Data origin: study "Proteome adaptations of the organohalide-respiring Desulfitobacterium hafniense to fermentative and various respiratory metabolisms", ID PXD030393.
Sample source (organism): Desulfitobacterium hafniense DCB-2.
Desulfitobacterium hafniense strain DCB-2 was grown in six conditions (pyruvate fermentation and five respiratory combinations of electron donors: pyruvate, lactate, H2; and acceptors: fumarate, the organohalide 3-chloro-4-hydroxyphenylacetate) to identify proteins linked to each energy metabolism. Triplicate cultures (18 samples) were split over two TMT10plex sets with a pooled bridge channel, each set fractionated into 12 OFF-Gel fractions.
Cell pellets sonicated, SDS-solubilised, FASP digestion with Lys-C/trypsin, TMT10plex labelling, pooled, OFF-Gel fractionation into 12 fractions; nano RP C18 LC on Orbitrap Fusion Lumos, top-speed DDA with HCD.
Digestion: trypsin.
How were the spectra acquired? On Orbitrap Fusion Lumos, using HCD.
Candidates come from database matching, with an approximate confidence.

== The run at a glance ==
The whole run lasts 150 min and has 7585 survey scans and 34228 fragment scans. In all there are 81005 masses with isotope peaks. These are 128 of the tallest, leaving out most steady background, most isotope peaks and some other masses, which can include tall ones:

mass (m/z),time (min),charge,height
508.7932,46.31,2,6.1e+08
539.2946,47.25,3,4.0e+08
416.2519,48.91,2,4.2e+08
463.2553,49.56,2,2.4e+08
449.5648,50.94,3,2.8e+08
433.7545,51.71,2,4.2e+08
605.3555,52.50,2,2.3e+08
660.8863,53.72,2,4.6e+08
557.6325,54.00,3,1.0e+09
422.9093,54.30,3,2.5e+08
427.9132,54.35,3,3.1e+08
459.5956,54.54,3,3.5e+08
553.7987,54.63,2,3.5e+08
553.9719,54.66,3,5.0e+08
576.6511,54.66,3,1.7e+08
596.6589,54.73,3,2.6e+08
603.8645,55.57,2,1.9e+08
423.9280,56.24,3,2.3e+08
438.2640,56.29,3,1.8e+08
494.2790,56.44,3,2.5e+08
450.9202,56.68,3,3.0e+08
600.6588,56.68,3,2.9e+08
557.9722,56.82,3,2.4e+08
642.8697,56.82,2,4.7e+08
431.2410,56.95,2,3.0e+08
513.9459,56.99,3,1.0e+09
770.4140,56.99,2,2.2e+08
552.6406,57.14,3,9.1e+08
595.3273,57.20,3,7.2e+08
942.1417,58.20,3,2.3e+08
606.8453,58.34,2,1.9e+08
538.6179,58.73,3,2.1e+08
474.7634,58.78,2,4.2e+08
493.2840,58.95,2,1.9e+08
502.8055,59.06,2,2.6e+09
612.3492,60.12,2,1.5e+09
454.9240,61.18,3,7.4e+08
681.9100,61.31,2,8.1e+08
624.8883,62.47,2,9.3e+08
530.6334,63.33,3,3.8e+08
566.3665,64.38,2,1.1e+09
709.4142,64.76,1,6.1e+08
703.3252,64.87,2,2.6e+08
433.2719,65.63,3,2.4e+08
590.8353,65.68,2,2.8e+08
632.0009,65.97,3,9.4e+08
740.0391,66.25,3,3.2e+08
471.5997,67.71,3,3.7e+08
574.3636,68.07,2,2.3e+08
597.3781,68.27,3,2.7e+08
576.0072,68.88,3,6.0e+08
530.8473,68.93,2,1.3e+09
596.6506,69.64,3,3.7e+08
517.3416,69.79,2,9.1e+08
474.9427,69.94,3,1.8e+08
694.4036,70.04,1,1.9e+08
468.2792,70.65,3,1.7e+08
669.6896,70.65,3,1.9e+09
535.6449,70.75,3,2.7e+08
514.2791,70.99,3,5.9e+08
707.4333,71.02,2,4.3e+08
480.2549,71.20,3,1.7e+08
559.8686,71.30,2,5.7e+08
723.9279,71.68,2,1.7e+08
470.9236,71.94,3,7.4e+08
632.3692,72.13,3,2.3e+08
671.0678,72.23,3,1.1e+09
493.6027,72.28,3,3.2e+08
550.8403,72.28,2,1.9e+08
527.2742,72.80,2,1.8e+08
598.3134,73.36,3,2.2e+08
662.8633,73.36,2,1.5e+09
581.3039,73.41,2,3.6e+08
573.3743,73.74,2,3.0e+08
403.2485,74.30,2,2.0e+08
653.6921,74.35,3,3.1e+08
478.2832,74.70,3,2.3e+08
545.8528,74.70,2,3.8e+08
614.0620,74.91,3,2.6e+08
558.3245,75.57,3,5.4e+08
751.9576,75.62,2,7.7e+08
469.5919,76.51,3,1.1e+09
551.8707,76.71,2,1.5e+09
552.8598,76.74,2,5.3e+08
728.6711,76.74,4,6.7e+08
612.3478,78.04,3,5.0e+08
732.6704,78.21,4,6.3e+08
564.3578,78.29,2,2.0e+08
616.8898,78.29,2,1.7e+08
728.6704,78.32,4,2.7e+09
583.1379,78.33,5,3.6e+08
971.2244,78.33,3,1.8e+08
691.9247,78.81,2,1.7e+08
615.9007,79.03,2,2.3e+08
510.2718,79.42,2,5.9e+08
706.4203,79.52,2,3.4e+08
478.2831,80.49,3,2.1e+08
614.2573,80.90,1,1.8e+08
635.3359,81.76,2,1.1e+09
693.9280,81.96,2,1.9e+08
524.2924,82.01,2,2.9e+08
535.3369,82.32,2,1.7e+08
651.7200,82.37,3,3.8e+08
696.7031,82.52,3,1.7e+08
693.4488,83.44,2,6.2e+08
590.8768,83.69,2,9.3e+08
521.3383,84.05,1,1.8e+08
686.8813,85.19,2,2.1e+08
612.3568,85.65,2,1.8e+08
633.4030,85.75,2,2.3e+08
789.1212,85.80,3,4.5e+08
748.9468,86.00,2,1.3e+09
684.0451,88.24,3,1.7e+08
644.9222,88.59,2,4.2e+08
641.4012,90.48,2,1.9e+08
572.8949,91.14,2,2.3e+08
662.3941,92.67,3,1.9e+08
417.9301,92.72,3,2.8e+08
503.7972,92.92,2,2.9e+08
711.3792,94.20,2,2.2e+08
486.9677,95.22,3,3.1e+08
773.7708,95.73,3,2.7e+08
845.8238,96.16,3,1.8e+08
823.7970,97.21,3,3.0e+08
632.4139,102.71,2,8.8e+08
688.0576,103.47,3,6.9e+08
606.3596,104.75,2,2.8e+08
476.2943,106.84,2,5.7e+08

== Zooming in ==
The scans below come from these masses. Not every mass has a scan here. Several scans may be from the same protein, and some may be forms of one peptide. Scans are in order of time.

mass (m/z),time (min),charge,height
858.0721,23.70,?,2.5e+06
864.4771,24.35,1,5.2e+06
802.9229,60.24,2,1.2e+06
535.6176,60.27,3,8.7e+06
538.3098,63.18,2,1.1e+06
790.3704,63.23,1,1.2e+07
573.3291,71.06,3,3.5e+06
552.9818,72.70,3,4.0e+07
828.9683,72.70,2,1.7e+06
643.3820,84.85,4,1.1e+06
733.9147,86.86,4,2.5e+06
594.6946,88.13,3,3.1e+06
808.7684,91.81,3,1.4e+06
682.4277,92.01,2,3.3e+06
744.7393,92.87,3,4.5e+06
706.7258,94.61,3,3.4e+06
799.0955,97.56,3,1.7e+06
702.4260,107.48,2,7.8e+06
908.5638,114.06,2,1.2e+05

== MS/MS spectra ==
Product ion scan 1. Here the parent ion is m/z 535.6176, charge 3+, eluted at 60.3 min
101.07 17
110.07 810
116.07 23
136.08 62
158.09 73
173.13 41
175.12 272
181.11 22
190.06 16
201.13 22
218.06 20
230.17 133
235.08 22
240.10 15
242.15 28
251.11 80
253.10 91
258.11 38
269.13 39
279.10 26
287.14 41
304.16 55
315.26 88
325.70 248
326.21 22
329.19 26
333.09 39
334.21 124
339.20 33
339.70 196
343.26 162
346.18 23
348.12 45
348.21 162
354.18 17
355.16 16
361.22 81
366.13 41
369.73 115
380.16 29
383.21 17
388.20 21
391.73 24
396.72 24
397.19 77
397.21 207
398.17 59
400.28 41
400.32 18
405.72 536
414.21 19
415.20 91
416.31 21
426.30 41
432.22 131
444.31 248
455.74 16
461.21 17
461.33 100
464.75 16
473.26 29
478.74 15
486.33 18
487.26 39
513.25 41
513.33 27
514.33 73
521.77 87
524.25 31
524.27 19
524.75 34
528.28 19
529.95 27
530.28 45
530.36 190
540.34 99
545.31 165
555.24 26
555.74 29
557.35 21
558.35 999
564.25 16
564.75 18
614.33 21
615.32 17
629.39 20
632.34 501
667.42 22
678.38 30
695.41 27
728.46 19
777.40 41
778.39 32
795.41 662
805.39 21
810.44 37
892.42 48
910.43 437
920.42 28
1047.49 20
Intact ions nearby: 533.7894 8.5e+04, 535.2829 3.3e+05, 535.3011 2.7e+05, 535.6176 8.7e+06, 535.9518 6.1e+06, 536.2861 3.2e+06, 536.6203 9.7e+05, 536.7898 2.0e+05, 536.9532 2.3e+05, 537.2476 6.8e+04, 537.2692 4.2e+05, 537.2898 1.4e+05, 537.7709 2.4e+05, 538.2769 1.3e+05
Call: [TMT6plex]-ITNHDYSIQER, secure, 99%
Source protein: NAD kinase (nadK, B8FQ43)
Fragment annotation: 558.35 [b_3], 110.07 [imm. H], 795.41 [y_6], 405.72 [b_5^2+], 632.34 [y_5], 910.43 [y_7], 175.12 [y_1], 444.31 [b_2], 397.21 [b_5-NH3^2+], 339.70 [b_4-NH3^2+], 530.36 [a_3], 545.31 [y_4], 343.26 [b_1], 348.21 [b_4^2+], 230.17 [intact tag], 432.22 [y_3], 540.34 [b_3-H2O], 415.20 [y_3-NH3], 253.10 [int HD], 315.26 [a_1], 521.77 [b_7-H2O^2+], 251.11 [int YS], 158.09 [y_1-NH3], 136.08 [imm. Y], 304.16 [y_2], 892.42 [y_7-H2O], 348.12 [int DYS-H2O], 530.28 [precursor-NH3^3+ 13C], 777.40 [y_6-H2O], 173.13 [int SI-CO], 287.14 [y_2-NH3], 366.13 [int DYS], 426.30 [b_2-H2O], 487.26 [b_6^2+], 258.11 [int QE], 810.44 [b_5], 524.75 [y_8^2+ 13C], 339.20 [b_4-H2O^2+], 778.39 [y_6-NH3], 524.25 [y_8^2+], 678.38 [b_4-NH3], 242.15 [int IQ], 529.95 [precursor-NH3^3+], 695.41 [b_4], 329.19 [int SIQ], 279.10 [int DY], 396.72 [b_5-H2O^2+], 667.42 [a_4], 201.13 [int SI], 614.33 [y_5-H2O], 416.31 [a_2], 1047.49 [y_8], 528.28 [y_4-NH3], 414.21 [y_3-H2O], 615.32 [y_5-NH3], 101.07 [imm. Q], 240.10 [int QE-H2O], 478.74 [b_6-NH3^2+]

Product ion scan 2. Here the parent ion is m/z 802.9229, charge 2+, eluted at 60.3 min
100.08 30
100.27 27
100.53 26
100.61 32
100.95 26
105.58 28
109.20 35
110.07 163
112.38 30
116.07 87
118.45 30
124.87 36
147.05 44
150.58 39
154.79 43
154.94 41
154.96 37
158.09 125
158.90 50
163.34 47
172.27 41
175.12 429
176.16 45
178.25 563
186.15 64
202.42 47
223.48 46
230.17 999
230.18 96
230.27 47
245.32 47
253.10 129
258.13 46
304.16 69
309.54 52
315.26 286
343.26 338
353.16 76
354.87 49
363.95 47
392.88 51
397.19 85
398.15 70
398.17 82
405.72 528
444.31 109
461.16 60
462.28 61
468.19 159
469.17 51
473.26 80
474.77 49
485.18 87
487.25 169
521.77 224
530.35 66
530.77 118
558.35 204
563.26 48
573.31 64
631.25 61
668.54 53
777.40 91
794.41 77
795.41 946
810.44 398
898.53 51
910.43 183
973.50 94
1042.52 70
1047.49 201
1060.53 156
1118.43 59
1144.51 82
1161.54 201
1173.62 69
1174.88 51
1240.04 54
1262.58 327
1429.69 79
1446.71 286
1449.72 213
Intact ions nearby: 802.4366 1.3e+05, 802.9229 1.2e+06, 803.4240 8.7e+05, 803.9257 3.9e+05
Same neutral mass as scan 1, in a different charge state and at about the same time. The peaks in common include that scan's b_5, b_5^2+, b_6^2+, y_1, y_2, y_6, y_7 and y_8.
Call: [TMT6plex]-ITNHDYSIQER, secure, 99%
Source protein: NAD kinase (nadK, B8FQ43)
Fragment annotation: 230.17 [intact tag], 795.41 [y_6], 405.72 [b_5^2+], 175.12 [y_1], 810.44 [b_5], 343.26 [b_1], 1262.58 [y_10], 315.26 [a_1], 521.77 [b_7-H2O^2+], 558.35 [b_3], 1047.49 [y_8], 1161.54 [y_9], 910.43 [y_7], 487.25 [b_6^2+], 110.07 [imm. H], 468.19 [int TNHD], 1060.53 [b_7], 253.10 [int HD], 158.09 [y_1-NH3], 530.77 [b_7^2+], 444.31 [b_2], 973.50 [b_6], 777.40 [y_6-H2O], 1144.51 [y_9-NH3], 794.41 [precursor-NH3^2+], 353.16 [int TNH], 1042.52 [b_7-H2O], 304.16 [y_2], 1173.62 [b_8], 530.35 [a_3]

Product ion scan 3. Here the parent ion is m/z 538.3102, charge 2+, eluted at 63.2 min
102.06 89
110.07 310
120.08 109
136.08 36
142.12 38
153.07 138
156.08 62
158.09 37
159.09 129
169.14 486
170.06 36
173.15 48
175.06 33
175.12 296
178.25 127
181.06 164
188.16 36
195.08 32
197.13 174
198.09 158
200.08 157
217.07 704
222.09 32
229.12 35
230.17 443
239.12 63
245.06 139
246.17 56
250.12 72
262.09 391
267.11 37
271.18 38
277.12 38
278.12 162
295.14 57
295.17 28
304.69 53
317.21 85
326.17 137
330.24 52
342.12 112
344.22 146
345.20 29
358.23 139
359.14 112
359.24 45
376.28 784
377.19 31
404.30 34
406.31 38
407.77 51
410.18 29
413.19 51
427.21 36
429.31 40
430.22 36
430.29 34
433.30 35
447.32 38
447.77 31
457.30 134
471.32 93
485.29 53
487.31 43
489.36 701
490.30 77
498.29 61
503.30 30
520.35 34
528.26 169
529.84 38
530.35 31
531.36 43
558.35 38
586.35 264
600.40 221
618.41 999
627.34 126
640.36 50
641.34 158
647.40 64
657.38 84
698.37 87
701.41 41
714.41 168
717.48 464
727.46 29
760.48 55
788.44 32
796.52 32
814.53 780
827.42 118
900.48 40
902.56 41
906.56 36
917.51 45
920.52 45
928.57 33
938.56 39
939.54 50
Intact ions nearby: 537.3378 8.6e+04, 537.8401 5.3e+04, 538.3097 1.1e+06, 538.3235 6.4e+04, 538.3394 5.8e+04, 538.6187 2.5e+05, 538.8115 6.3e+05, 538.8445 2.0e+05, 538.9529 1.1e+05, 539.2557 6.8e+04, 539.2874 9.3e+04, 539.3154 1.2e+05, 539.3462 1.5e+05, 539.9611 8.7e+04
Call: M[Oxidation]NPVELK[TMT6plex], secure, 99%
Source protein: Glycine cleavage system H protein (gcvH, B8FT32)
Fragment annotation: 618.41 [y_3], 376.28 [y_1], 814.53 [y_5], 489.36 [y_2], 717.48 [y_4], 230.17 [intact tag], 262.09 [b_2], 600.40 [y_3-H2O], 198.09 [b_2-CH4SO], 245.06 [b_2-NH3], 326.17 [int PVE], 342.12 [b_3-NH3], 359.14 [b_3], 102.06 [imm. E], 295.14 [b_3-CH4SO], 407.77 [y_5^2+], 359.24 [y_4^2+], 928.57 [y_6], 796.52 [y_5-H2O]

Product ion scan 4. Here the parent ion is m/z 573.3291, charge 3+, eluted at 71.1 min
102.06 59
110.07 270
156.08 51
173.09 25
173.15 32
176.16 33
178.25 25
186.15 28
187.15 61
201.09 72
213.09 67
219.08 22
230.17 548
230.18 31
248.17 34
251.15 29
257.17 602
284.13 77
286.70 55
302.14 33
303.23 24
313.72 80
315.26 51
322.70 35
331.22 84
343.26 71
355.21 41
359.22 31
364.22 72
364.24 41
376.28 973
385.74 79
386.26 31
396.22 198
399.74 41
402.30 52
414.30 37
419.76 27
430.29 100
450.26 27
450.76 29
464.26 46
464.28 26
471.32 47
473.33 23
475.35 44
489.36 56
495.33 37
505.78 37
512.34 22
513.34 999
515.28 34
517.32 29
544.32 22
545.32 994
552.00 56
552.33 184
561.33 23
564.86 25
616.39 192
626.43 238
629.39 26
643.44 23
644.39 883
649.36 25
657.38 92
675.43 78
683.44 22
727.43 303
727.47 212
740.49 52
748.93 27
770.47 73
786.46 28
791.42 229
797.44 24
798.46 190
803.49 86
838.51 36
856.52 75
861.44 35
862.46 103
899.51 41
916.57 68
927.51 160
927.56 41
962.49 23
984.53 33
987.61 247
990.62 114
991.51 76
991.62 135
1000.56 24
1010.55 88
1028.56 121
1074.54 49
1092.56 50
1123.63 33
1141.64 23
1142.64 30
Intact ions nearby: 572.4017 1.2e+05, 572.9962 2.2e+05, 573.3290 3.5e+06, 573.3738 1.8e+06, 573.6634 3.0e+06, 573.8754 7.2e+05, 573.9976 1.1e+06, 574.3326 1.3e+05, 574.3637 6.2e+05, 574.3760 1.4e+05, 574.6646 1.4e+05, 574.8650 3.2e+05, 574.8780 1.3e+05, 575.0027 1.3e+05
Call: [TMT6plex]-TVDVM[Oxidation]AETLHK[TMT6plex], secure, 99%
Source protein: Riboflavin synthase (Dhaf_2809, B8FXB4)
Fragment annotation: 513.34 [y_2], 545.32 [b_3], 376.28 [y_1], 644.39 [b_4], 257.17 [y_2^2+], 230.17 [intact tag], 727.43 [b_5-CH4SO], 110.07 [imm. H], 626.43 [y_3], 791.42 [b_5], 727.47 [y_4], 616.39 [a_4], 798.46 [b_6-CH4SO], 927.51 [b_7-CH4SO], 1028.56 [b_8-CH4SO], 862.46 [b_6], 430.29 [b_2], 331.22 [b_1], 313.72 [y_3^2+], 284.13 [int AET-H2O], 991.51 [b_7], 856.52 [y_5], 201.09 [int AE], 102.06 [imm. E], 552.00 [precursor-CH4SO^3+], 402.30 [a_2], 1092.56 [b_8], 1074.54 [b_8-H2O], 364.24 [y_4^2+], 927.56 [y_6], 495.33 [y_2-H2O], 838.51 [y_5-H2O], 302.14 [int AET], 1142.64 [b_9-CH4SO 13C], 251.15 [int LH], 517.32 [a_3], 419.76 [y_5-H2O^2+], 464.28 [y_6^2+], 173.09 [int AE-CO], 303.23 [a_1], 1141.64 [b_9-CH4SO], 219.08 [int M[Oxidation]A]

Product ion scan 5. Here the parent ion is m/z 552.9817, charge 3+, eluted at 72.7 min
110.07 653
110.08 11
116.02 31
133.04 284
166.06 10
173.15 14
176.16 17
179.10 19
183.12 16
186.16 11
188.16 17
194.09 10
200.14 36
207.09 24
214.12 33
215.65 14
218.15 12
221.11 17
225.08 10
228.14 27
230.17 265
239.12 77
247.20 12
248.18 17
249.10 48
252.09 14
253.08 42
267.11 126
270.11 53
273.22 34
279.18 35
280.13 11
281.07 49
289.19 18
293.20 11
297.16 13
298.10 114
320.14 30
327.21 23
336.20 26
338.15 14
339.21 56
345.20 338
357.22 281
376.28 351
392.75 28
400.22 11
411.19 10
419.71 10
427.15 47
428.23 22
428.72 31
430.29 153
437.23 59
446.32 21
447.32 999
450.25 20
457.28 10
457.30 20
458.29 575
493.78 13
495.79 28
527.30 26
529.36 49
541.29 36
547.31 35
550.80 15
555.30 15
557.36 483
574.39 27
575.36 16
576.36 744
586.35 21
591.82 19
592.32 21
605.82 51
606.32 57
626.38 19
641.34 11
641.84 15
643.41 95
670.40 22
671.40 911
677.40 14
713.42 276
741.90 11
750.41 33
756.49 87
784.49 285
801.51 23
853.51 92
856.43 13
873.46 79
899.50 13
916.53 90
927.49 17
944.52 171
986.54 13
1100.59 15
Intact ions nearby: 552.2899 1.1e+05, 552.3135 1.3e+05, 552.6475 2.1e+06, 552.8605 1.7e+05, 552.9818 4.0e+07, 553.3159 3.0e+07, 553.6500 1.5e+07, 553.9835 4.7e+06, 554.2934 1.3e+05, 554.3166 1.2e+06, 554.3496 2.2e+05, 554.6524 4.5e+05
Call: [TMT6plex]-DIVNLC[Carbamidomethyl]HEAK[TMT6plex], secure, 99%
Source protein: Deoxyribose-phosphate aldolase (deoC, B8FUK9)
Fragment annotation: 447.32 [y_2], 671.40 [b_4], 576.36 [y_3], 110.07 [imm. H], 458.29 [b_2], 557.36 [b_3], 376.28 [y_1], 345.20 [b_1], 784.49 [b_5], 133.04 [imm. C(cam)], 357.22 [y_4^2+], 713.42 [y_4], 230.17 [intact tag], 944.52 [b_6], 430.29 [a_2], 267.11 [int HE], 298.10 [int C[Carbamidomethyl]H], 643.41 [a_4], 916.53 [a_6], 756.49 [a_5], 873.46 [y_5], 239.12 [int HE-CO], 437.23 [y_5^2+], 606.32 [b_8^2+ 13C], 270.11 [int C[Carbamidomethyl]H-CO], 605.82 [b_8^2+], 529.36 [a_3], 249.10 [int HE-H2O], 427.15 [int C[Carbamidomethyl]HE], 200.14 [int NL-CO], 541.29 [b_7^2+], 214.12 [int VN], 428.72 [y_5-NH3^2+], 320.14 [int HEA-H2O], 228.14 [int NL], 327.21 [int IVN], 428.23 [y_5-H2O^2+], 592.32 [y_8-NH3^2+ 13C], 591.82 [y_8-NH3^2+], 927.49 [b_6-NH3], 1100.59 [y_7], 550.80 [y_7^2+], 641.84 [b_9^2+ 13C], 338.15 [int HEA], 215.65 [y_2-NH3^2+], 493.78 [y_6^2+], 986.54 [y_6], 856.43 [y_5-NH3], 641.34 [b_9^2+], 411.19 [int LC[Carbamidomethyl]H]

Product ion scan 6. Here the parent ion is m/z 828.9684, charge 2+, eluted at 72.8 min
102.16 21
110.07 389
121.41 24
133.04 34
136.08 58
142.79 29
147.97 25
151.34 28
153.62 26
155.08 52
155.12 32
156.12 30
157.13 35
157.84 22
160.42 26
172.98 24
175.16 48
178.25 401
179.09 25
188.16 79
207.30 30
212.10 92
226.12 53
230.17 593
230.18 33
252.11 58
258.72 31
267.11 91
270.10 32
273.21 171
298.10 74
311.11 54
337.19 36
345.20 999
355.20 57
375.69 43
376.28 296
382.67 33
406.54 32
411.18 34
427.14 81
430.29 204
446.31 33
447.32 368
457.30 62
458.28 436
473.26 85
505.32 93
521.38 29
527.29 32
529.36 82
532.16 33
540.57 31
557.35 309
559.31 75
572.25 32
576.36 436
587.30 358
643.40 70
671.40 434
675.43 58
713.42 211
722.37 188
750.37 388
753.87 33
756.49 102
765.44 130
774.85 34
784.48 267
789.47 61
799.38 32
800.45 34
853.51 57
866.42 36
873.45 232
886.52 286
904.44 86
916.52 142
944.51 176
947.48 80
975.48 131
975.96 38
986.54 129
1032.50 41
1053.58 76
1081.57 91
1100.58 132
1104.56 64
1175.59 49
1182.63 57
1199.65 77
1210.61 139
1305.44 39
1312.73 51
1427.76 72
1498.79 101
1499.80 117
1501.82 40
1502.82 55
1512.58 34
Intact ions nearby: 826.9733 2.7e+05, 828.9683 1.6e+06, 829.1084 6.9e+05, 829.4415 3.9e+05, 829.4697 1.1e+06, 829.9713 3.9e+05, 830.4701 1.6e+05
The same neutral mass as scan 5, at another charge and at about the same time. Recurring here: scan 5's b_6, y_1, y_2, y_3, y_4, y_5, y_6 and y_7.
Call: [TMT6plex]-DIVNLC[Carbamidomethyl]HEAK[TMT6plex], secure, 99%
Source protein: Deoxyribose-phosphate aldolase (deoC, B8FUK9)
Fragment annotation: 345.20 [b_1], 230.17 [intact tag], 458.28 [b_2], 576.36 [y_3], 671.40 [b_4], 110.07 [imm. H], 447.32 [y_2], 557.35 [b_3], 376.28 [y_1], 784.48 [b_5], 873.45 [y_5], 713.42 [y_4], 430.29 [a_2], 944.51 [b_6], 916.52 [a_6], 1210.61 [b_8], 1100.58 [y_7], 986.54 [y_6], 756.49 [a_5], 267.11 [int HE], 1081.57 [b_7], 529.36 [a_3], 427.14 [int C[Carbamidomethyl]HE], 1199.65 [y_8], 1053.58 [a_7], 298.10 [int C[Carbamidomethyl]H], 643.40 [a_4], 1182.63 [y_8-NH3], 1312.73 [y_9], 411.18 [int LC[Carbamidomethyl]H], 133.04 [imm. C(cam)], 270.10 [int C[Carbamidomethyl]H-CO]

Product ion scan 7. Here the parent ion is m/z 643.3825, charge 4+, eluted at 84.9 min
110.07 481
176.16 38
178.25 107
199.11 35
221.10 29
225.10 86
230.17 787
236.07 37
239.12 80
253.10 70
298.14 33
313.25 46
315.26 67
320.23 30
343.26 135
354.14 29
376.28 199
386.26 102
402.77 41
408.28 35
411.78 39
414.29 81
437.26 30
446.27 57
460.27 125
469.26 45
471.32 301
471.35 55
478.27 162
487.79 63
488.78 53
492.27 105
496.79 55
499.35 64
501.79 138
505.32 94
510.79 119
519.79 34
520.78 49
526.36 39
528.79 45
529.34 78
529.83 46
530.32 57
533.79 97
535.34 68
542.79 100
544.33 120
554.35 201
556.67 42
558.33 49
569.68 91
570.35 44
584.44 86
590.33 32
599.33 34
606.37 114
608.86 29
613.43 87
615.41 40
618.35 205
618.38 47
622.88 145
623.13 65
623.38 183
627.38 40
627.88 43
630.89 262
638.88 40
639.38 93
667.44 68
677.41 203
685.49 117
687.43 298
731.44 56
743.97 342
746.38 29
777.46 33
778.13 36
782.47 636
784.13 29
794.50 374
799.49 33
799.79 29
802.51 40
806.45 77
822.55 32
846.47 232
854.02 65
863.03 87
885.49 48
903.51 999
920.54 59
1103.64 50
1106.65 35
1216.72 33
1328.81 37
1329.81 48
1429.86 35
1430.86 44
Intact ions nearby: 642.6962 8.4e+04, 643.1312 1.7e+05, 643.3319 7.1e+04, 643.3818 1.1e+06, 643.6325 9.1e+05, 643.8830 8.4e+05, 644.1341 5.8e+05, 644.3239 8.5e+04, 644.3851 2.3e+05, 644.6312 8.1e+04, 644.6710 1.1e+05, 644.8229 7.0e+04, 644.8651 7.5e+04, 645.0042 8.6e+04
Call: [TMT6plex]-LAGM[Oxidation]IDHTLLK[TMT6plex]PEATEK[TMT6plex], secure, 99%
Source protein: Deoxyribose-phosphate aldolase (deoC, B8FUK9)
Fragment annotation: 903.51 [y_6], 230.17 [intact tag], 782.47 [b_6-CH4SO], 110.07 [imm. H], 794.50 [y_10^2+], 743.97 [y_9^2+], 471.32 [b_3], 687.43 [y_8^2+], 630.89 [y_7^2+], 846.47 [b_6], 618.35 [b_4], 677.41 [y_4], 554.35 [b_4-CH4SO], 376.28 [y_1], 343.26 [b_1], 685.49 [int TLLK[TMT6plex]], 606.37 [y_3], 492.27 [b_7^2+], 542.79 [b_8^2+], 533.79 [b_8-H2O^2+], 505.32 [y_2], 863.03 [y_11^2+], 225.10 [int DH-CO], 584.44 [int LLK[TMT6plex]], 414.29 [b_2], 239.12 [int HT], 806.45 [y_5], 253.10 [int DH], 667.44 [b_5-CH4SO], 315.26 [a_1], 854.02 [y_11-H2O^2+], 920.54 [y_12^2+], 731.44 [b_5], 471.35 [int LK[TMT6plex]], 885.49 [y_6-H2O], 556.67 [b_11^3+], 627.38 [precursor-CH4SO^4+], 638.88 [precursor-H2O^4+], 599.33 [b_9^2+], 298.14 [int PEA], 590.33 [b_9-H2O^2+], 221.10 [int HT-H2O], 354.14 [int DHT]

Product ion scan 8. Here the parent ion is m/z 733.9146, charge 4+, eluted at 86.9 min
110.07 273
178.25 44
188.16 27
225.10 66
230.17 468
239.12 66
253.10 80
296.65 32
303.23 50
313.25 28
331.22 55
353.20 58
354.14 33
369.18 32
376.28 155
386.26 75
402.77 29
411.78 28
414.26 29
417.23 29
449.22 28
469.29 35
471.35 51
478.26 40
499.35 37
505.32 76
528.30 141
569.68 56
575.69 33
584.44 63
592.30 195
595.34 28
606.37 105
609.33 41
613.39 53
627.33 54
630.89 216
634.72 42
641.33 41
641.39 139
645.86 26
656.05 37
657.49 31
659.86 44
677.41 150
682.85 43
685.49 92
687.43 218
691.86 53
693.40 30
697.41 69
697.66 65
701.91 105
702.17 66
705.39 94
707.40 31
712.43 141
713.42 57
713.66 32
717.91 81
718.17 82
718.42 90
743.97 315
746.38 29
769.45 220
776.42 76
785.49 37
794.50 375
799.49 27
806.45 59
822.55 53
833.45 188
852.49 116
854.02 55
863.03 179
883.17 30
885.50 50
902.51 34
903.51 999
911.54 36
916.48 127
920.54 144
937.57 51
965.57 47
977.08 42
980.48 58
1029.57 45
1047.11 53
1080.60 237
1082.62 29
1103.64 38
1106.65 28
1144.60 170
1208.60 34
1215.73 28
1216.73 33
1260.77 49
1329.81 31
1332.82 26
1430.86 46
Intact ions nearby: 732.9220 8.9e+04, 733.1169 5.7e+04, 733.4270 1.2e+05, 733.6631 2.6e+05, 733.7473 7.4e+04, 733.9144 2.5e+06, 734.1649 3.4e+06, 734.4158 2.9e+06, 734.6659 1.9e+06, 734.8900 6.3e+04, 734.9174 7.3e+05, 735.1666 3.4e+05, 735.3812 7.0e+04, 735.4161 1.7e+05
Compared with scan 7, this peptide measures about 362.13 Da heavier. The peaks in common include that scan's y_5, y_6, y_7^2+, y_8^2+, y_9^2+, y_10^2+, y_11^2+ and y_12^2+. Shifted by that mass: that scan's b_1 to 705.39 (b_4 here), b_2 to 776.42 (b_5 here), b_3 to 833.45 (b_6 here), b_4 to 980.48 (b_7 here), b_6 to 1208.60 (b_9 here).
Call: [TMT6plex]-TM[Oxidation]NLAGM[Oxidation]IDHTLLK[TMT6plex]PEATEK[TMT6plex], secure, 99%
Source protein: Deoxyribose-phosphate aldolase (deoC, B8FUK9)
Fragment annotation: 903.51 [y_6], 230.17 [intact tag], 794.50 [y_10^2+], 743.97 [y_9^2+], 110.07 [imm. H], 769.45 [b_6-CH4SO], 687.43 [y_8^2+], 630.89 [y_7^2+], 592.30 [b_3], 833.45 [b_6], 863.03 [y_11^2+], 1144.60 [b_9-CH4SO], 376.28 [y_1], 677.41 [y_4], 920.54 [y_12^2+], 712.43 [b_5-CH4SO], 528.30 [b_3-CH4SO], 641.39 [b_4-CH4SO], 916.48 [b_7-CH4SO], 606.37 [y_3], 705.39 [b_4], 685.49 [int TLLK[TMT6plex]], 718.42 [precursor-CH4SO^4+ 13C2], 718.17 [precursor-CH4SO^4+ 13C], 717.91 [precursor-CH4SO^4+], 253.10 [int DH], 505.32 [y_2], 776.42 [b_5], 225.10 [int DH-CO], 239.12 [int HT], 584.44 [int LLK[TMT6plex]], 806.45 [y_5], 980.48 [b_7], 854.02 [y_11-H2O^2+], 331.22 [b_1], 471.35 [int LK[TMT6plex]], 303.23 [a_1], 885.50 [y_6-H2O], 1260.77 [y_7], 1029.57 [b_8-CH4SO], 977.08 [y_13^2+], 478.26 [b_2], 785.49 [y_10-H2O^2+], 911.54 [y_12-H2O^2+], 1208.60 [b_9], 575.69 [y_11^3+], 354.14 [int DHT], 414.26 [b_2-CH4SO]

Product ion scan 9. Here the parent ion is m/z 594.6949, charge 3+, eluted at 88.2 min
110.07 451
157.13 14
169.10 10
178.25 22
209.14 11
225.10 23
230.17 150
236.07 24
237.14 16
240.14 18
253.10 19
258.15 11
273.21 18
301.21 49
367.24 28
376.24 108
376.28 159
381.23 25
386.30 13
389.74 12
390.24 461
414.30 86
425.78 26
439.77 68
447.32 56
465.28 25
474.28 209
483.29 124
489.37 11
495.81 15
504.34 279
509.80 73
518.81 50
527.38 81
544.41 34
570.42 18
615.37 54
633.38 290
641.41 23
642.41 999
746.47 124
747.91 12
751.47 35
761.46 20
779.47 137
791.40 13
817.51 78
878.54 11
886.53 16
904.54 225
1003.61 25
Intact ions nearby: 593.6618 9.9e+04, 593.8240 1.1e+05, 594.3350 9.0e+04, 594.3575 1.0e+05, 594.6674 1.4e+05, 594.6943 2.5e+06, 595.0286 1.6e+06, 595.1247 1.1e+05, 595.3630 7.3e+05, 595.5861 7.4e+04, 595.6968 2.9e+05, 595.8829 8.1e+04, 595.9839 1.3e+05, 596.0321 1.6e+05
Call: [TMT6plex]-ALLDHVSAIEGAK[TMT6plex], secure, 99%
Source protein: Transposase (DSY4170, Q24PT3)
Fragment annotation: 642.41 [b_4], 390.24 [b_5^2+], 110.07 [imm. H], 633.38 [y_4], 504.34 [y_3], 904.54 [y_7], 474.28 [b_7-H2O^2+], 376.28 [y_1], 230.17 [intact tag], 779.47 [b_5], 483.29 [b_7^2+], 746.47 [y_5], 414.30 [b_2], 527.38 [b_3], 817.51 [y_6], 509.80 [b_8-H2O^2+], 439.77 [b_6^2+], 447.32 [y_2], 615.37 [y_4-H2O], 518.81 [b_8^2+], 301.21 [b_1], 751.47 [a_5], 381.23 [b_5-H2O^2+], 1003.61 [y_8], 225.10 [int DH-CO], 761.46 [b_5-H2O], 253.10 [int DH], 240.14 [int VSA-H2O], 273.21 [a_1], 237.14 [int HV], 886.53 [y_7-H2O], 386.30 [a_2], 878.54 [b_6], 209.14 [int HV-CO], 258.15 [int VSA]

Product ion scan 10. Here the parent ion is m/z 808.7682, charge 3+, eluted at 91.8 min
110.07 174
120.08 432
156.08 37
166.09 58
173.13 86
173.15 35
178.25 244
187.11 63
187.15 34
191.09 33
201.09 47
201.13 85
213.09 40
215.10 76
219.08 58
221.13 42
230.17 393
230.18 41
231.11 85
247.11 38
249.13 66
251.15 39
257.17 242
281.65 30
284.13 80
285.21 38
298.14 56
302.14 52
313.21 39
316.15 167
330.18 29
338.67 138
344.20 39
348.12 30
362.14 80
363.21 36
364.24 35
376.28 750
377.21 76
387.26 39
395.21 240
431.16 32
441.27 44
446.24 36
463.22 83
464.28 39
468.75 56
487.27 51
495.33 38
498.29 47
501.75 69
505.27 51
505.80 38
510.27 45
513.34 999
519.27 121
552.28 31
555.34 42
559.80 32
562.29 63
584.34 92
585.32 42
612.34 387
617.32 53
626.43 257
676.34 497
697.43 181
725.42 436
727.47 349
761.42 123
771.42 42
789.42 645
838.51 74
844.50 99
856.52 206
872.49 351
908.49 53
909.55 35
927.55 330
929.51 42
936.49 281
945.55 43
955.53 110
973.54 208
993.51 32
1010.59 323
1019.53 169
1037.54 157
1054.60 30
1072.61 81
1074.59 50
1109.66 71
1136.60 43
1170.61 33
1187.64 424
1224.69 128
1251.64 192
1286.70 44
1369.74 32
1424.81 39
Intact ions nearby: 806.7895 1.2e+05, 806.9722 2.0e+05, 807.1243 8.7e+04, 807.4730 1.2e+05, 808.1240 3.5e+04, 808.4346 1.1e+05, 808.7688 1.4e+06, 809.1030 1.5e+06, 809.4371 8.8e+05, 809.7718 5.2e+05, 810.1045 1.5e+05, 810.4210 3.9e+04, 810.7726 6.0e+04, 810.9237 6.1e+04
Relative to scan 4, the neutral mass is about 706.32 Da heavier. Shared peaks include scan 4's y_2, y_2^2+, y_3, y_4, y_4^2+, y_5, y_6 and y_6^2+. Shifted by that mass: scan 4's b_1 to 1037.54 (b_7 here), b_2 to 1136.60 (b_8 here), b_3 to 1251.64 (b_9 here).
Call: [TMT6plex]-M[Oxidation]QGNLFTVDVM[Oxidation]AETLHK[TMT6plex], secure, 99%
Source protein: Riboflavin synthase (Dhaf_2809, B8FXB4)
Fragment annotation: 513.34 [y_2], 376.28 [y_1], 789.42 [b_5], 676.34 [b_4], 725.42 [b_5-CH4SO], 120.08 [imm. F], 1187.64 [b_9-CH4SO], 230.17 [intact tag], 612.34 [b_4-CH4SO], 872.49 [b_6-CH4SO], 727.47 [y_4], 927.55 [y_6], 1010.59 [y_7-CH4SO], 936.49 [b_6], 626.43 [y_3], 257.17 [y_2^2+], 973.54 [b_7-CH4SO], 856.52 [y_5], 1251.64 [b_9], 110.07 [imm. H], 1019.53 [b_7-H2O], 316.15 [int TVD], 1037.54 [b_7], 1224.69 [y_9-CH4SO], 761.42 [a_5], 173.13 [int TV-CO], 201.13 [int TV], 231.11 [int FT-H2O], 463.22 [int FTVD], 1072.61 [b_8-CH4SO], 284.13 [int AET-H2O], 362.14 [int DVM[Oxidation]], 377.21 [b_1], 215.10 [int VD], 838.51 [y_5-H2O], 1109.66 [y_8-CH4SO], 249.13 [int FT], 562.29 [b_3], 187.11 [int VD-CO], 219.08 [int M[Oxidation]A], 298.14 [int TVD-H2O], 908.49 [a_6], 302.14 [int AET], 505.27 [b_2], 1074.59 [y_7], 201.09 [int AE], 498.29 [b_3-CH4SO], 1286.70 [b_10-CH4SO], 441.27 [b_2-CH4SO], 1136.60 [b_8], 221.13 [int FT-CO], 251.15 [int LH], 464.28 [y_6^2+], 1424.81 [y_11-CH4SO], 247.11 [int VM[Oxidation]], 495.33 [y_2-H2O], 364.24 [y_4^2+], 909.55 [y_6-H2O], 191.09 [int M[Oxidation]A-CO], 1369.74 [y_10-H2O], 348.12 [int M[Oxidation]AE]

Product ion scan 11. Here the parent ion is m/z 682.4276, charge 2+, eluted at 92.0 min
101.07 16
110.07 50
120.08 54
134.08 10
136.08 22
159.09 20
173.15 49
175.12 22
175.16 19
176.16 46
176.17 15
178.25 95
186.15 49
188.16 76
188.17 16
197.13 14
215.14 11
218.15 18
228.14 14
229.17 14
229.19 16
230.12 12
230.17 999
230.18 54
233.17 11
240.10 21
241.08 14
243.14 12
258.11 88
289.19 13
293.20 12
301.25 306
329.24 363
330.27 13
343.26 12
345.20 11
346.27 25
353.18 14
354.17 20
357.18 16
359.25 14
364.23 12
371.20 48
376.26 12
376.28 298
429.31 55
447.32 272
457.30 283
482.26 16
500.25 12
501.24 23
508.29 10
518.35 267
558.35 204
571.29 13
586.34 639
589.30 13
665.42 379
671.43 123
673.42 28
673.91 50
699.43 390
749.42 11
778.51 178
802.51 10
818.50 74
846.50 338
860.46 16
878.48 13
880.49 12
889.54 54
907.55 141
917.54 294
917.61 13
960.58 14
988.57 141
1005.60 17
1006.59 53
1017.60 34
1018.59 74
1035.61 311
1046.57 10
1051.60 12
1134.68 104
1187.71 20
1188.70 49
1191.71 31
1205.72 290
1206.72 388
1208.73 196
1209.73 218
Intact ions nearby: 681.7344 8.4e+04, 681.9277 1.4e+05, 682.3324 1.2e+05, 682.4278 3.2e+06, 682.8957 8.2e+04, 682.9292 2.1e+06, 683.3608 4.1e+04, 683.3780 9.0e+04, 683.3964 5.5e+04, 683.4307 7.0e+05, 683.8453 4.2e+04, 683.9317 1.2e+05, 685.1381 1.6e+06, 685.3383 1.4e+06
Call: [TMT6plex]-VQEIFAAK[TMT6plex], secure, 99%
Source protein: Deoxyribose-phosphate aldolase (deoC, B8FUK9)
Fragment annotation: 230.17 [intact tag], 586.34 [b_3], 699.43 [b_4], 665.42 [y_4], 329.24 [b_1], 846.50 [b_5], 1035.61 [y_7], 301.25 [a_1], 376.28 [y_1], 917.54 [b_6], 457.30 [b_2], 447.32 [y_2], 518.35 [y_3], 558.35 [a_3], 778.51 [y_5], 907.55 [y_6], 988.57 [b_7], 671.43 [a_4], 258.11 [int QE], 818.50 [a_5], 1018.59 [y_7-NH3], 429.31 [a_2], 120.08 [imm. F], 889.54 [y_6-H2O], 673.91 [precursor-NH3^2+], 371.20 [int QEI], 1017.60 [y_7-H2O], 673.42 [precursor-H2O^2+], 240.10 [int QE-H2O], 101.07 [imm. Q], 353.18 [int QEI-H2O], 960.58 [a_7], 359.25 [y_1-NH3], 230.12 [int QE-CO], 243.14 [int EI], 215.14 [int EI-CO]

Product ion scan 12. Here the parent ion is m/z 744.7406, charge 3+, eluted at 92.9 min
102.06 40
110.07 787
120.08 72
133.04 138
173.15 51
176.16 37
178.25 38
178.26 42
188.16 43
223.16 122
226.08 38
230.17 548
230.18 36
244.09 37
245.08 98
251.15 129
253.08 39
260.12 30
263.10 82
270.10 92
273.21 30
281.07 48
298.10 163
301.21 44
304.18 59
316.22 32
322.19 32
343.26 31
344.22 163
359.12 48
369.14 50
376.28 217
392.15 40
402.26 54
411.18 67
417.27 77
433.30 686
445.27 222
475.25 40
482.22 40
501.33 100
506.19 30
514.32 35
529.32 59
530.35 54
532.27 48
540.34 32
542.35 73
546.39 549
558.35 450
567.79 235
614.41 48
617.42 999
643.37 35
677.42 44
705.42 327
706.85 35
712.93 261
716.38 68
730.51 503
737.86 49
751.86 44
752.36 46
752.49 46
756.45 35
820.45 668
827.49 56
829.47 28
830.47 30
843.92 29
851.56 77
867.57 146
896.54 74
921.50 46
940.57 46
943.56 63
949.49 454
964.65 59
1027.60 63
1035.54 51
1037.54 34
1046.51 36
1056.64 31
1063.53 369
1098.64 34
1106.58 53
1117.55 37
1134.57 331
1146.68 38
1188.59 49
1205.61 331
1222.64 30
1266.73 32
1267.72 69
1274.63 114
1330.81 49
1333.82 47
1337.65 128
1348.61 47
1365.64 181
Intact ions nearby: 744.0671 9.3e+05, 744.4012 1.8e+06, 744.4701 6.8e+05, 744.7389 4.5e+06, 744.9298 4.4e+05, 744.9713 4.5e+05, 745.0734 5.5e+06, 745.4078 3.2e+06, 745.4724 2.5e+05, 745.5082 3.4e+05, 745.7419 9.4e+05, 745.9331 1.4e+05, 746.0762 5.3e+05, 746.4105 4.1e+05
Call: [TMT6plex]-NTLFDENAAC[Carbamidomethyl]HLALGK[TMT6plex], secure, 99%
Source protein: Peptidase M29 aminopeptidase II (Dhaf_2902, B8FYK2)
Fragment annotation: 617.42 [y_4], 110.07 [imm. H], 433.30 [y_2], 820.45 [b_5], 546.39 [y_3], 230.17 [intact tag], 730.51 [y_5], 949.49 [b_6], 558.35 [b_3], 1063.53 [b_7], 1134.57 [b_8], 1205.61 [b_9], 705.42 [b_4], 445.27 [b_2], 376.28 [y_1], 1365.64 [b_10], 298.10 [int C[Carbamidomethyl]H], 344.22 [b_1], 867.57 [y_6], 133.04 [imm. C(cam)], 251.15 [int HL], 1337.65 [a_10], 223.16 [int HL-CO], 245.08 [int DE], 270.10 [int C[Carbamidomethyl]H-CO], 263.10 [int FD], 417.27 [a_2], 120.08 [imm. F], 411.18 [int C[Carbamidomethyl]HL], 1027.60 [y_7], 530.35 [a_3], 1106.58 [a_8], 1035.54 [a_7], 369.14 [int AC[Carbamidomethyl]H], 1188.59 [b_9-NH3], 359.12 [int DEN], 1348.61 [b_10-NH3], 921.50 [a_6], 752.36 [b_11^2+ 13C], 677.42 [a_4], 751.86 [b_11^2+], 482.22 [int AC[Carbamidomethyl]HL], 102.06 [imm. E], 392.15 [int FDE], 226.08 [int EN-H2O], 244.09 [int EN], 1117.55 [b_8-NH3], 1046.51 [b_7-NH3], 1098.64 [y_8], 316.22 [a_1], 322.19 [int HLA], 540.34 [b_3-H2O], 506.19 [int FDEN], 843.92 [b_13^2+]

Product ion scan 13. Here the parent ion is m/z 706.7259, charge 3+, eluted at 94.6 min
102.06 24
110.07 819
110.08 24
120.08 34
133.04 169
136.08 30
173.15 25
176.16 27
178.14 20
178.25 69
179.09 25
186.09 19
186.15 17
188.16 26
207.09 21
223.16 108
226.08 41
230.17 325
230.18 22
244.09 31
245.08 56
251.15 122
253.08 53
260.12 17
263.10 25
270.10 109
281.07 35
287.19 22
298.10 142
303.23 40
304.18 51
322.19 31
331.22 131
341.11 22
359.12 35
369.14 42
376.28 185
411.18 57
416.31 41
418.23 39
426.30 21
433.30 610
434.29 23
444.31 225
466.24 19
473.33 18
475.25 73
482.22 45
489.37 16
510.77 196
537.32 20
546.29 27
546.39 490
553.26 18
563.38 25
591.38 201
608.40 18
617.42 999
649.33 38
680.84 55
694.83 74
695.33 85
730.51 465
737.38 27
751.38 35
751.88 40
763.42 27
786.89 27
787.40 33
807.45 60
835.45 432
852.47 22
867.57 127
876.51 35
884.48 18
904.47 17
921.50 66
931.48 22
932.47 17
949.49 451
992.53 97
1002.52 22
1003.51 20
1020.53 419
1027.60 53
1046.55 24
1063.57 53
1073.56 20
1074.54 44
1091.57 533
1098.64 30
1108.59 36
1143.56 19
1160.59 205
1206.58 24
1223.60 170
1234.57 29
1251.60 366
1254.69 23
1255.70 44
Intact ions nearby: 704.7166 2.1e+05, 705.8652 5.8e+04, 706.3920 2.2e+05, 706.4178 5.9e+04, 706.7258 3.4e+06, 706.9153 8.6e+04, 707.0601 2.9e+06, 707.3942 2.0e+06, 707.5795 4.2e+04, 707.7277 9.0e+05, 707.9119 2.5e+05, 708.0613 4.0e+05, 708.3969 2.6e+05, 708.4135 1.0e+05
Compared with scan 12, the neutral mass is about 114.04 Da lighter. Recurring here: scan 12's y_1, y_2, y_3, y_4, y_5, y_6, y_7 and y_8. Shifted by that mass: that scan's b_2 to 331.22 (b_1 here), b_3 to 444.31 (b_2 here), b_4 to 591.38 (b_3 here), b_6 to 835.45 (b_5 here), b_7 to 949.49 (b_6 here).
Call: [TMT6plex]-TLFDENAAC[Carbamidomethyl]HLALGK[TMT6plex], secure, 99%
Source protein: Peptidase M29 aminopeptidase II (Dhaf_2902, B8FYK2)
Fragment annotation: 617.42 [y_4], 110.07 [imm. H], 433.30 [y_2], 1091.57 [b_8], 546.39 [y_3], 730.51 [y_5], 949.49 [b_6], 835.45 [b_5], 1020.53 [b_7], 1251.60 [b_9], 230.17 [intact tag], 444.31 [b_2], 591.38 [b_3], 376.28 [y_1], 1223.60 [a_9], 133.04 [imm. C(cam)], 298.10 [int C[Carbamidomethyl]H], 331.22 [b_1], 867.57 [y_6], 251.15 [int HL], 270.10 [int C[Carbamidomethyl]H-CO], 223.16 [int HL-CO], 992.53 [a_7], 695.33 [b_10^2+ 13C], 694.83 [b_10^2+], 921.50 [a_6], 807.45 [a_5], 411.18 [int C[Carbamidomethyl]HL], 245.08 [int DE], 1063.57 [a_8], 1027.60 [y_7], 482.22 [int AC[Carbamidomethyl]HL], 1074.54 [b_8-NH3], 369.14 [int AC[Carbamidomethyl]H], 416.31 [a_2], 226.08 [int EN-H2O], 303.23 [a_1], 751.88 [b_11^2+ 13C], 751.38 [b_11^2+], 359.12 [int DEN], 120.08 [imm. F], 787.40 [b_12^2+ 13C], 322.19 [int HLA], 244.09 [int EN], 1098.64 [y_8], 1234.57 [b_9-NH3], 786.89 [b_12^2+], 263.10 [int FD], 563.38 [a_3], 102.06 [imm. E], 434.29 [y_6^2+], 1002.52 [b_7-H2O], 931.48 [b_6-H2O], 341.11 [int DEN-H2O], 426.30 [b_2-H2O], 1003.51 [b_7-NH3], 1073.56 [b_8-H2O], 186.09 [int NA], 932.47 [b_6-NH3]

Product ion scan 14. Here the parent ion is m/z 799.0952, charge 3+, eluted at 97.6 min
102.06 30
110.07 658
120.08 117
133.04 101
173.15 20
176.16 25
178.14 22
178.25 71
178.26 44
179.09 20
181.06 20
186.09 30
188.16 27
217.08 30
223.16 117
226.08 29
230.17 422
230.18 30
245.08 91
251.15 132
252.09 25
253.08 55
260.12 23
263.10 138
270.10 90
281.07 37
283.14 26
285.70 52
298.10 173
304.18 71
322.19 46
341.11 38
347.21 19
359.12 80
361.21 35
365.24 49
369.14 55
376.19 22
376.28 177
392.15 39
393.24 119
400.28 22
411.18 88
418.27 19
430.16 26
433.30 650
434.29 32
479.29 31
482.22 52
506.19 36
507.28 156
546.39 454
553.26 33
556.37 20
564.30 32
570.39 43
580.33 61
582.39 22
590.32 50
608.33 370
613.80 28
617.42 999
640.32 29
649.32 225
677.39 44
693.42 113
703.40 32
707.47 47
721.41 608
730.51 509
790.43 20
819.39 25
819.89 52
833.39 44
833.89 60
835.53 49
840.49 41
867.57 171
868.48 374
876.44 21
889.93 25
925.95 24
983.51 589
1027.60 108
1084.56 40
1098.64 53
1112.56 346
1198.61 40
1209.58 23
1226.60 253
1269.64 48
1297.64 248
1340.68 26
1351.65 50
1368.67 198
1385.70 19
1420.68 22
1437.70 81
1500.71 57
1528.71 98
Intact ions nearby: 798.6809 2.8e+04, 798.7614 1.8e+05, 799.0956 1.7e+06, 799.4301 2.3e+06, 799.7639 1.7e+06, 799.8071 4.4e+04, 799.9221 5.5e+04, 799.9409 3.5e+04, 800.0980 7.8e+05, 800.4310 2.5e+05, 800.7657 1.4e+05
Compared with scan 12, the neutral mass is about 163.06 Da heavier. Shared peaks include scan 12's y_1, y_2, y_3, y_4, y_5, y_6, y_7 and y_8. Shifted by that mass: scan 12's b_1 to 507.28 (b_2 here), b_2 to 608.33 (b_3 here), b_3 to 721.41 (b_4 here), b_4 to 868.48 (b_5 here), b_5 to 983.51 (b_6 here).
Call: [TMT6plex]-YNTLFDENAAC[Carbamidomethyl]HLALGK[TMT6plex], secure, 99%
Source protein: Peptidase M29 aminopeptidase II (Dhaf_2902, B8FYK2)
Fragment annotation: 617.42 [y_4], 110.07 [imm. H], 433.30 [y_2], 721.41 [b_4], 983.51 [b_6], 730.51 [y_5], 546.39 [y_3], 230.17 [intact tag], 868.48 [b_5], 608.33 [b_3], 1112.56 [b_7], 1226.60 [b_8], 1297.64 [b_9], 1368.67 [b_10], 376.28 [y_1], 298.10 [int C[Carbamidomethyl]H], 867.57 [y_6], 507.28 [b_2], 263.10 [int FD], 251.15 [int HL], 393.24 [b_1], 120.08 [imm. F], 223.16 [int HL-CO], 693.42 [a_4], 1027.60 [y_7], 133.04 [imm. C(cam)], 1528.71 [b_11], 245.08 [int DE], 270.10 [int C[Carbamidomethyl]H-CO], 411.18 [int C[Carbamidomethyl]HL], 359.12 [int DEN], 580.33 [a_3], 833.89 [b_12^2+ 13C], 1500.71 [a_11], 369.14 [int AC[Carbamidomethyl]H], 1098.64 [y_8], 482.22 [int AC[Carbamidomethyl]HL], 1351.65 [b_10-NH3], 590.32 [b_3-H2O], 365.24 [a_1], 1269.64 [a_9], 322.19 [int HLA], 833.39 [b_12^2+], 840.49 [a_5], 1198.61 [a_8], 1084.56 [a_7], 392.15 [int FDE], 341.11 [int DEN-H2O], 506.19 [int FDEN], 703.40 [b_4-H2O], 434.29 [y_6^2+], 479.29 [a_2], 102.06 [imm. E], 186.09 [int NA], 217.08 [int DE-CO], 430.16 [int DENA], 1340.68 [a_10], 889.93 [b_13^2+], 1209.58 [b_8-NH3], 376.19 [int LFD]

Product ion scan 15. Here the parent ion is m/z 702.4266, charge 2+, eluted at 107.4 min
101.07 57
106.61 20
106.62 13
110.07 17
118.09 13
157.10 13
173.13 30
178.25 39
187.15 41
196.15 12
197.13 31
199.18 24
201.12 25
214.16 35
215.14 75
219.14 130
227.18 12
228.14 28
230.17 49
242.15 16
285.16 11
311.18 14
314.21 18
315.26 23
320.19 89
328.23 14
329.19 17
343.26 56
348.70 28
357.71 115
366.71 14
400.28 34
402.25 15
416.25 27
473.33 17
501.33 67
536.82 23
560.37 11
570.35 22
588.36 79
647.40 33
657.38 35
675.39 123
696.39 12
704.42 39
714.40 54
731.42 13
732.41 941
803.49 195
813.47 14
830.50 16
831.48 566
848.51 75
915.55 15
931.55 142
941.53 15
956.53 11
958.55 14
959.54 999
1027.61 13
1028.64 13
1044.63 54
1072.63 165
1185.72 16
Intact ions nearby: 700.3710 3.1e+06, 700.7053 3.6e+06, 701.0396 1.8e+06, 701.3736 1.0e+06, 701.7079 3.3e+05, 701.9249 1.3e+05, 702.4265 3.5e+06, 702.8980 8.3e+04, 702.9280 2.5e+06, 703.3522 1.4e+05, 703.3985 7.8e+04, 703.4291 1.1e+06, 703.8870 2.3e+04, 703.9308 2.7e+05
Call: [TMT6plex]-LGTSSGVQIITV, secure, 99%
Source protein: Deoxyribose-phosphate aldolase (deoC, B8FUK9)
Fragment annotation: 959.54 [b_8], 732.41 [b_6], 831.48 [b_7], 803.49 [a_7], 1072.63 [b_9], 931.55 [a_8], 219.14 [y_2], 675.39 [b_5], 588.36 [b_4], 215.14 [int IT], 501.33 [b_3], 101.07 [imm. Q], 343.26 [b_1], 1044.63 [a_9], 714.40 [b_6-H2O], 230.17 [intact tag], 187.15 [int IT-CO], 704.42 [a_6], 657.38 [b_5-H2O], 214.16 [int QI-CO], 400.28 [b_2], 647.40 [a_5], 197.13 [int IT-H2O], 228.14 [int VQ], 201.12 [y_2-H2O], 199.18 [int II-CO], 315.26 [a_1], 570.35 [b_4-H2O], 314.21 [y_3-H2O], 473.33 [a_3], 242.15 [int QI], 1185.72 [b_10], 941.53 [b_8-H2O], 813.47 [b_7-H2O], 328.23 [int IIT], 157.10 [int GV], 118.09 [y_1], 227.18 [int II], 560.37 [a_4], 285.16 [int GVQ]

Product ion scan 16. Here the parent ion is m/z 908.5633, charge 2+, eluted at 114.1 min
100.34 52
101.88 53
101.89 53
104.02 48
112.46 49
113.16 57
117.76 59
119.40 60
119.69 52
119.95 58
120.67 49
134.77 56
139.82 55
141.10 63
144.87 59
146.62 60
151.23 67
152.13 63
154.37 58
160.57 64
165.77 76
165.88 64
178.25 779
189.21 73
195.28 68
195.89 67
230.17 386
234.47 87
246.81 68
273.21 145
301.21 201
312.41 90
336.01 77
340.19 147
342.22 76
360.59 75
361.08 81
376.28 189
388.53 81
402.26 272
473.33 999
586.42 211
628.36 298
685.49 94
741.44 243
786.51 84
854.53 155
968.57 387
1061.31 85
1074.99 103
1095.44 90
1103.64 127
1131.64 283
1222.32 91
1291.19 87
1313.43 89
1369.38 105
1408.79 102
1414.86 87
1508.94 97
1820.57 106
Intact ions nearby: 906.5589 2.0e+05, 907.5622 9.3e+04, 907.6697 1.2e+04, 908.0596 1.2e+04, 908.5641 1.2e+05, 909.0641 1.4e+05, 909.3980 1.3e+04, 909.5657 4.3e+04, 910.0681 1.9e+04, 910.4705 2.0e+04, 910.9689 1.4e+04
Call: [TMT6plex]-ATPELLNYVLPK[TMT6plex], secure, 99%
Source protein: Riboflavin synthase (Dhaf_2809, B8FXB4)
Fragment annotation: 473.33 [y_2], 968.57 [b_7], 230.17 [intact tag], 628.36 [b_4], 1131.64 [b_8], 402.26 [b_2], 741.44 [b_5], 586.42 [y_3], 301.21 [b_1], 376.28 [y_1], 854.53 [b_6], 340.19 [int PEL], 273.21 [a_1], 1103.64 [a_8], 685.49 [y_4], 1414.86 [y_10]

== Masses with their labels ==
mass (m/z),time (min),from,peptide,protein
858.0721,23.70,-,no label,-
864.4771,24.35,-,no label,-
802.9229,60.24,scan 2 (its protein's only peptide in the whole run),[TMT6plex]-ITNHDYSIQER,nadK (rests on one peptide)
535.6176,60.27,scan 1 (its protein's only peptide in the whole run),[TMT6plex]-ITNHDYSIQER,nadK (rests on one peptide)
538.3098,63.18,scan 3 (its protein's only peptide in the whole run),M[Oxidation]NPVELK[TMT6plex],gcvH (rests on one peptide)
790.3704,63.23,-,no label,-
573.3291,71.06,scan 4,[TMT6plex]-TVDVM[Oxidation]AETLHK[TMT6plex],Riboflavin synthase (B8FXB4)
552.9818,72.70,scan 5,[TMT6plex]-DIVNLC[Carbamidomethyl]HEAK[TMT6plex],deoC
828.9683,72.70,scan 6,[TMT6plex]-DIVNLC[Carbamidomethyl]HEAK[TMT6plex],deoC
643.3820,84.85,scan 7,[TMT6plex]-LAGM[Oxidation]IDHTLLK[TMT6plex]PEATEK[TMT6plex],deoC
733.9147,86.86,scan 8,[TMT6plex]-TM[Oxidation]NLAGM[Oxidation]IDHTLLK[TMT6plex]PEATEK[TMT6plex],deoC
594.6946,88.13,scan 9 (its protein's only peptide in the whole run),[TMT6plex]-ALLDHVSAIEGAK[TMT6plex],Transposase (Q24PT3) (rests on one peptide)
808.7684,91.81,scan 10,[TMT6plex]-M[Oxidation]QGNLFTVDVM[Oxidation]AETLHK[TMT6plex],Riboflavin synthase (B8FXB4)
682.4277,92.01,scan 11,[TMT6plex]-VQEIFAAK[TMT6plex],deoC
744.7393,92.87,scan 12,[TMT6plex]-NTLFDENAAC[Carbamidomethyl]HLALGK[TMT6plex],Peptidase M29 aminopeptidase II (B8FYK2)
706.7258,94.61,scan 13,[TMT6plex]-TLFDENAAC[Carbamidomethyl]HLALGK[TMT6plex],Peptidase M29 aminopeptidase II (B8FYK2)
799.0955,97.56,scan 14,[TMT6plex]-YNTLFDENAAC[Carbamidomethyl]HLALGK[TMT6plex],Peptidase M29 aminopeptidase II (B8FYK2)
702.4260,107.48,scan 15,[TMT6plex]-LGTSSGVQIITV,deoC
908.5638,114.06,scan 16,[TMT6plex]-ATPELLNYVLPK[TMT6plex],Riboflavin synthase (B8FXB4)

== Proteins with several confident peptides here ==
- Scans 4, 10 and 16: 3 peptides of Riboflavin synthase (Dhaf_2809, B8FXB4). These scans cover residues 53-69 and 124-135 of its 214 residues.
- Scans 5, 6, 7, 8, 11 and 15: 5 peptides of Deoxyribose-phosphate aldolase (deoC, B8FUK9). These scans cover residues 3-32, 77-84 and 207-218 of its 218 residues.
- Scans 12, 13 and 14: 3 peptides of Peptidase M29 aminopeptidase II (Dhaf_2902, B8FYK2). These scans cover residues 333-349 of its 409 residues.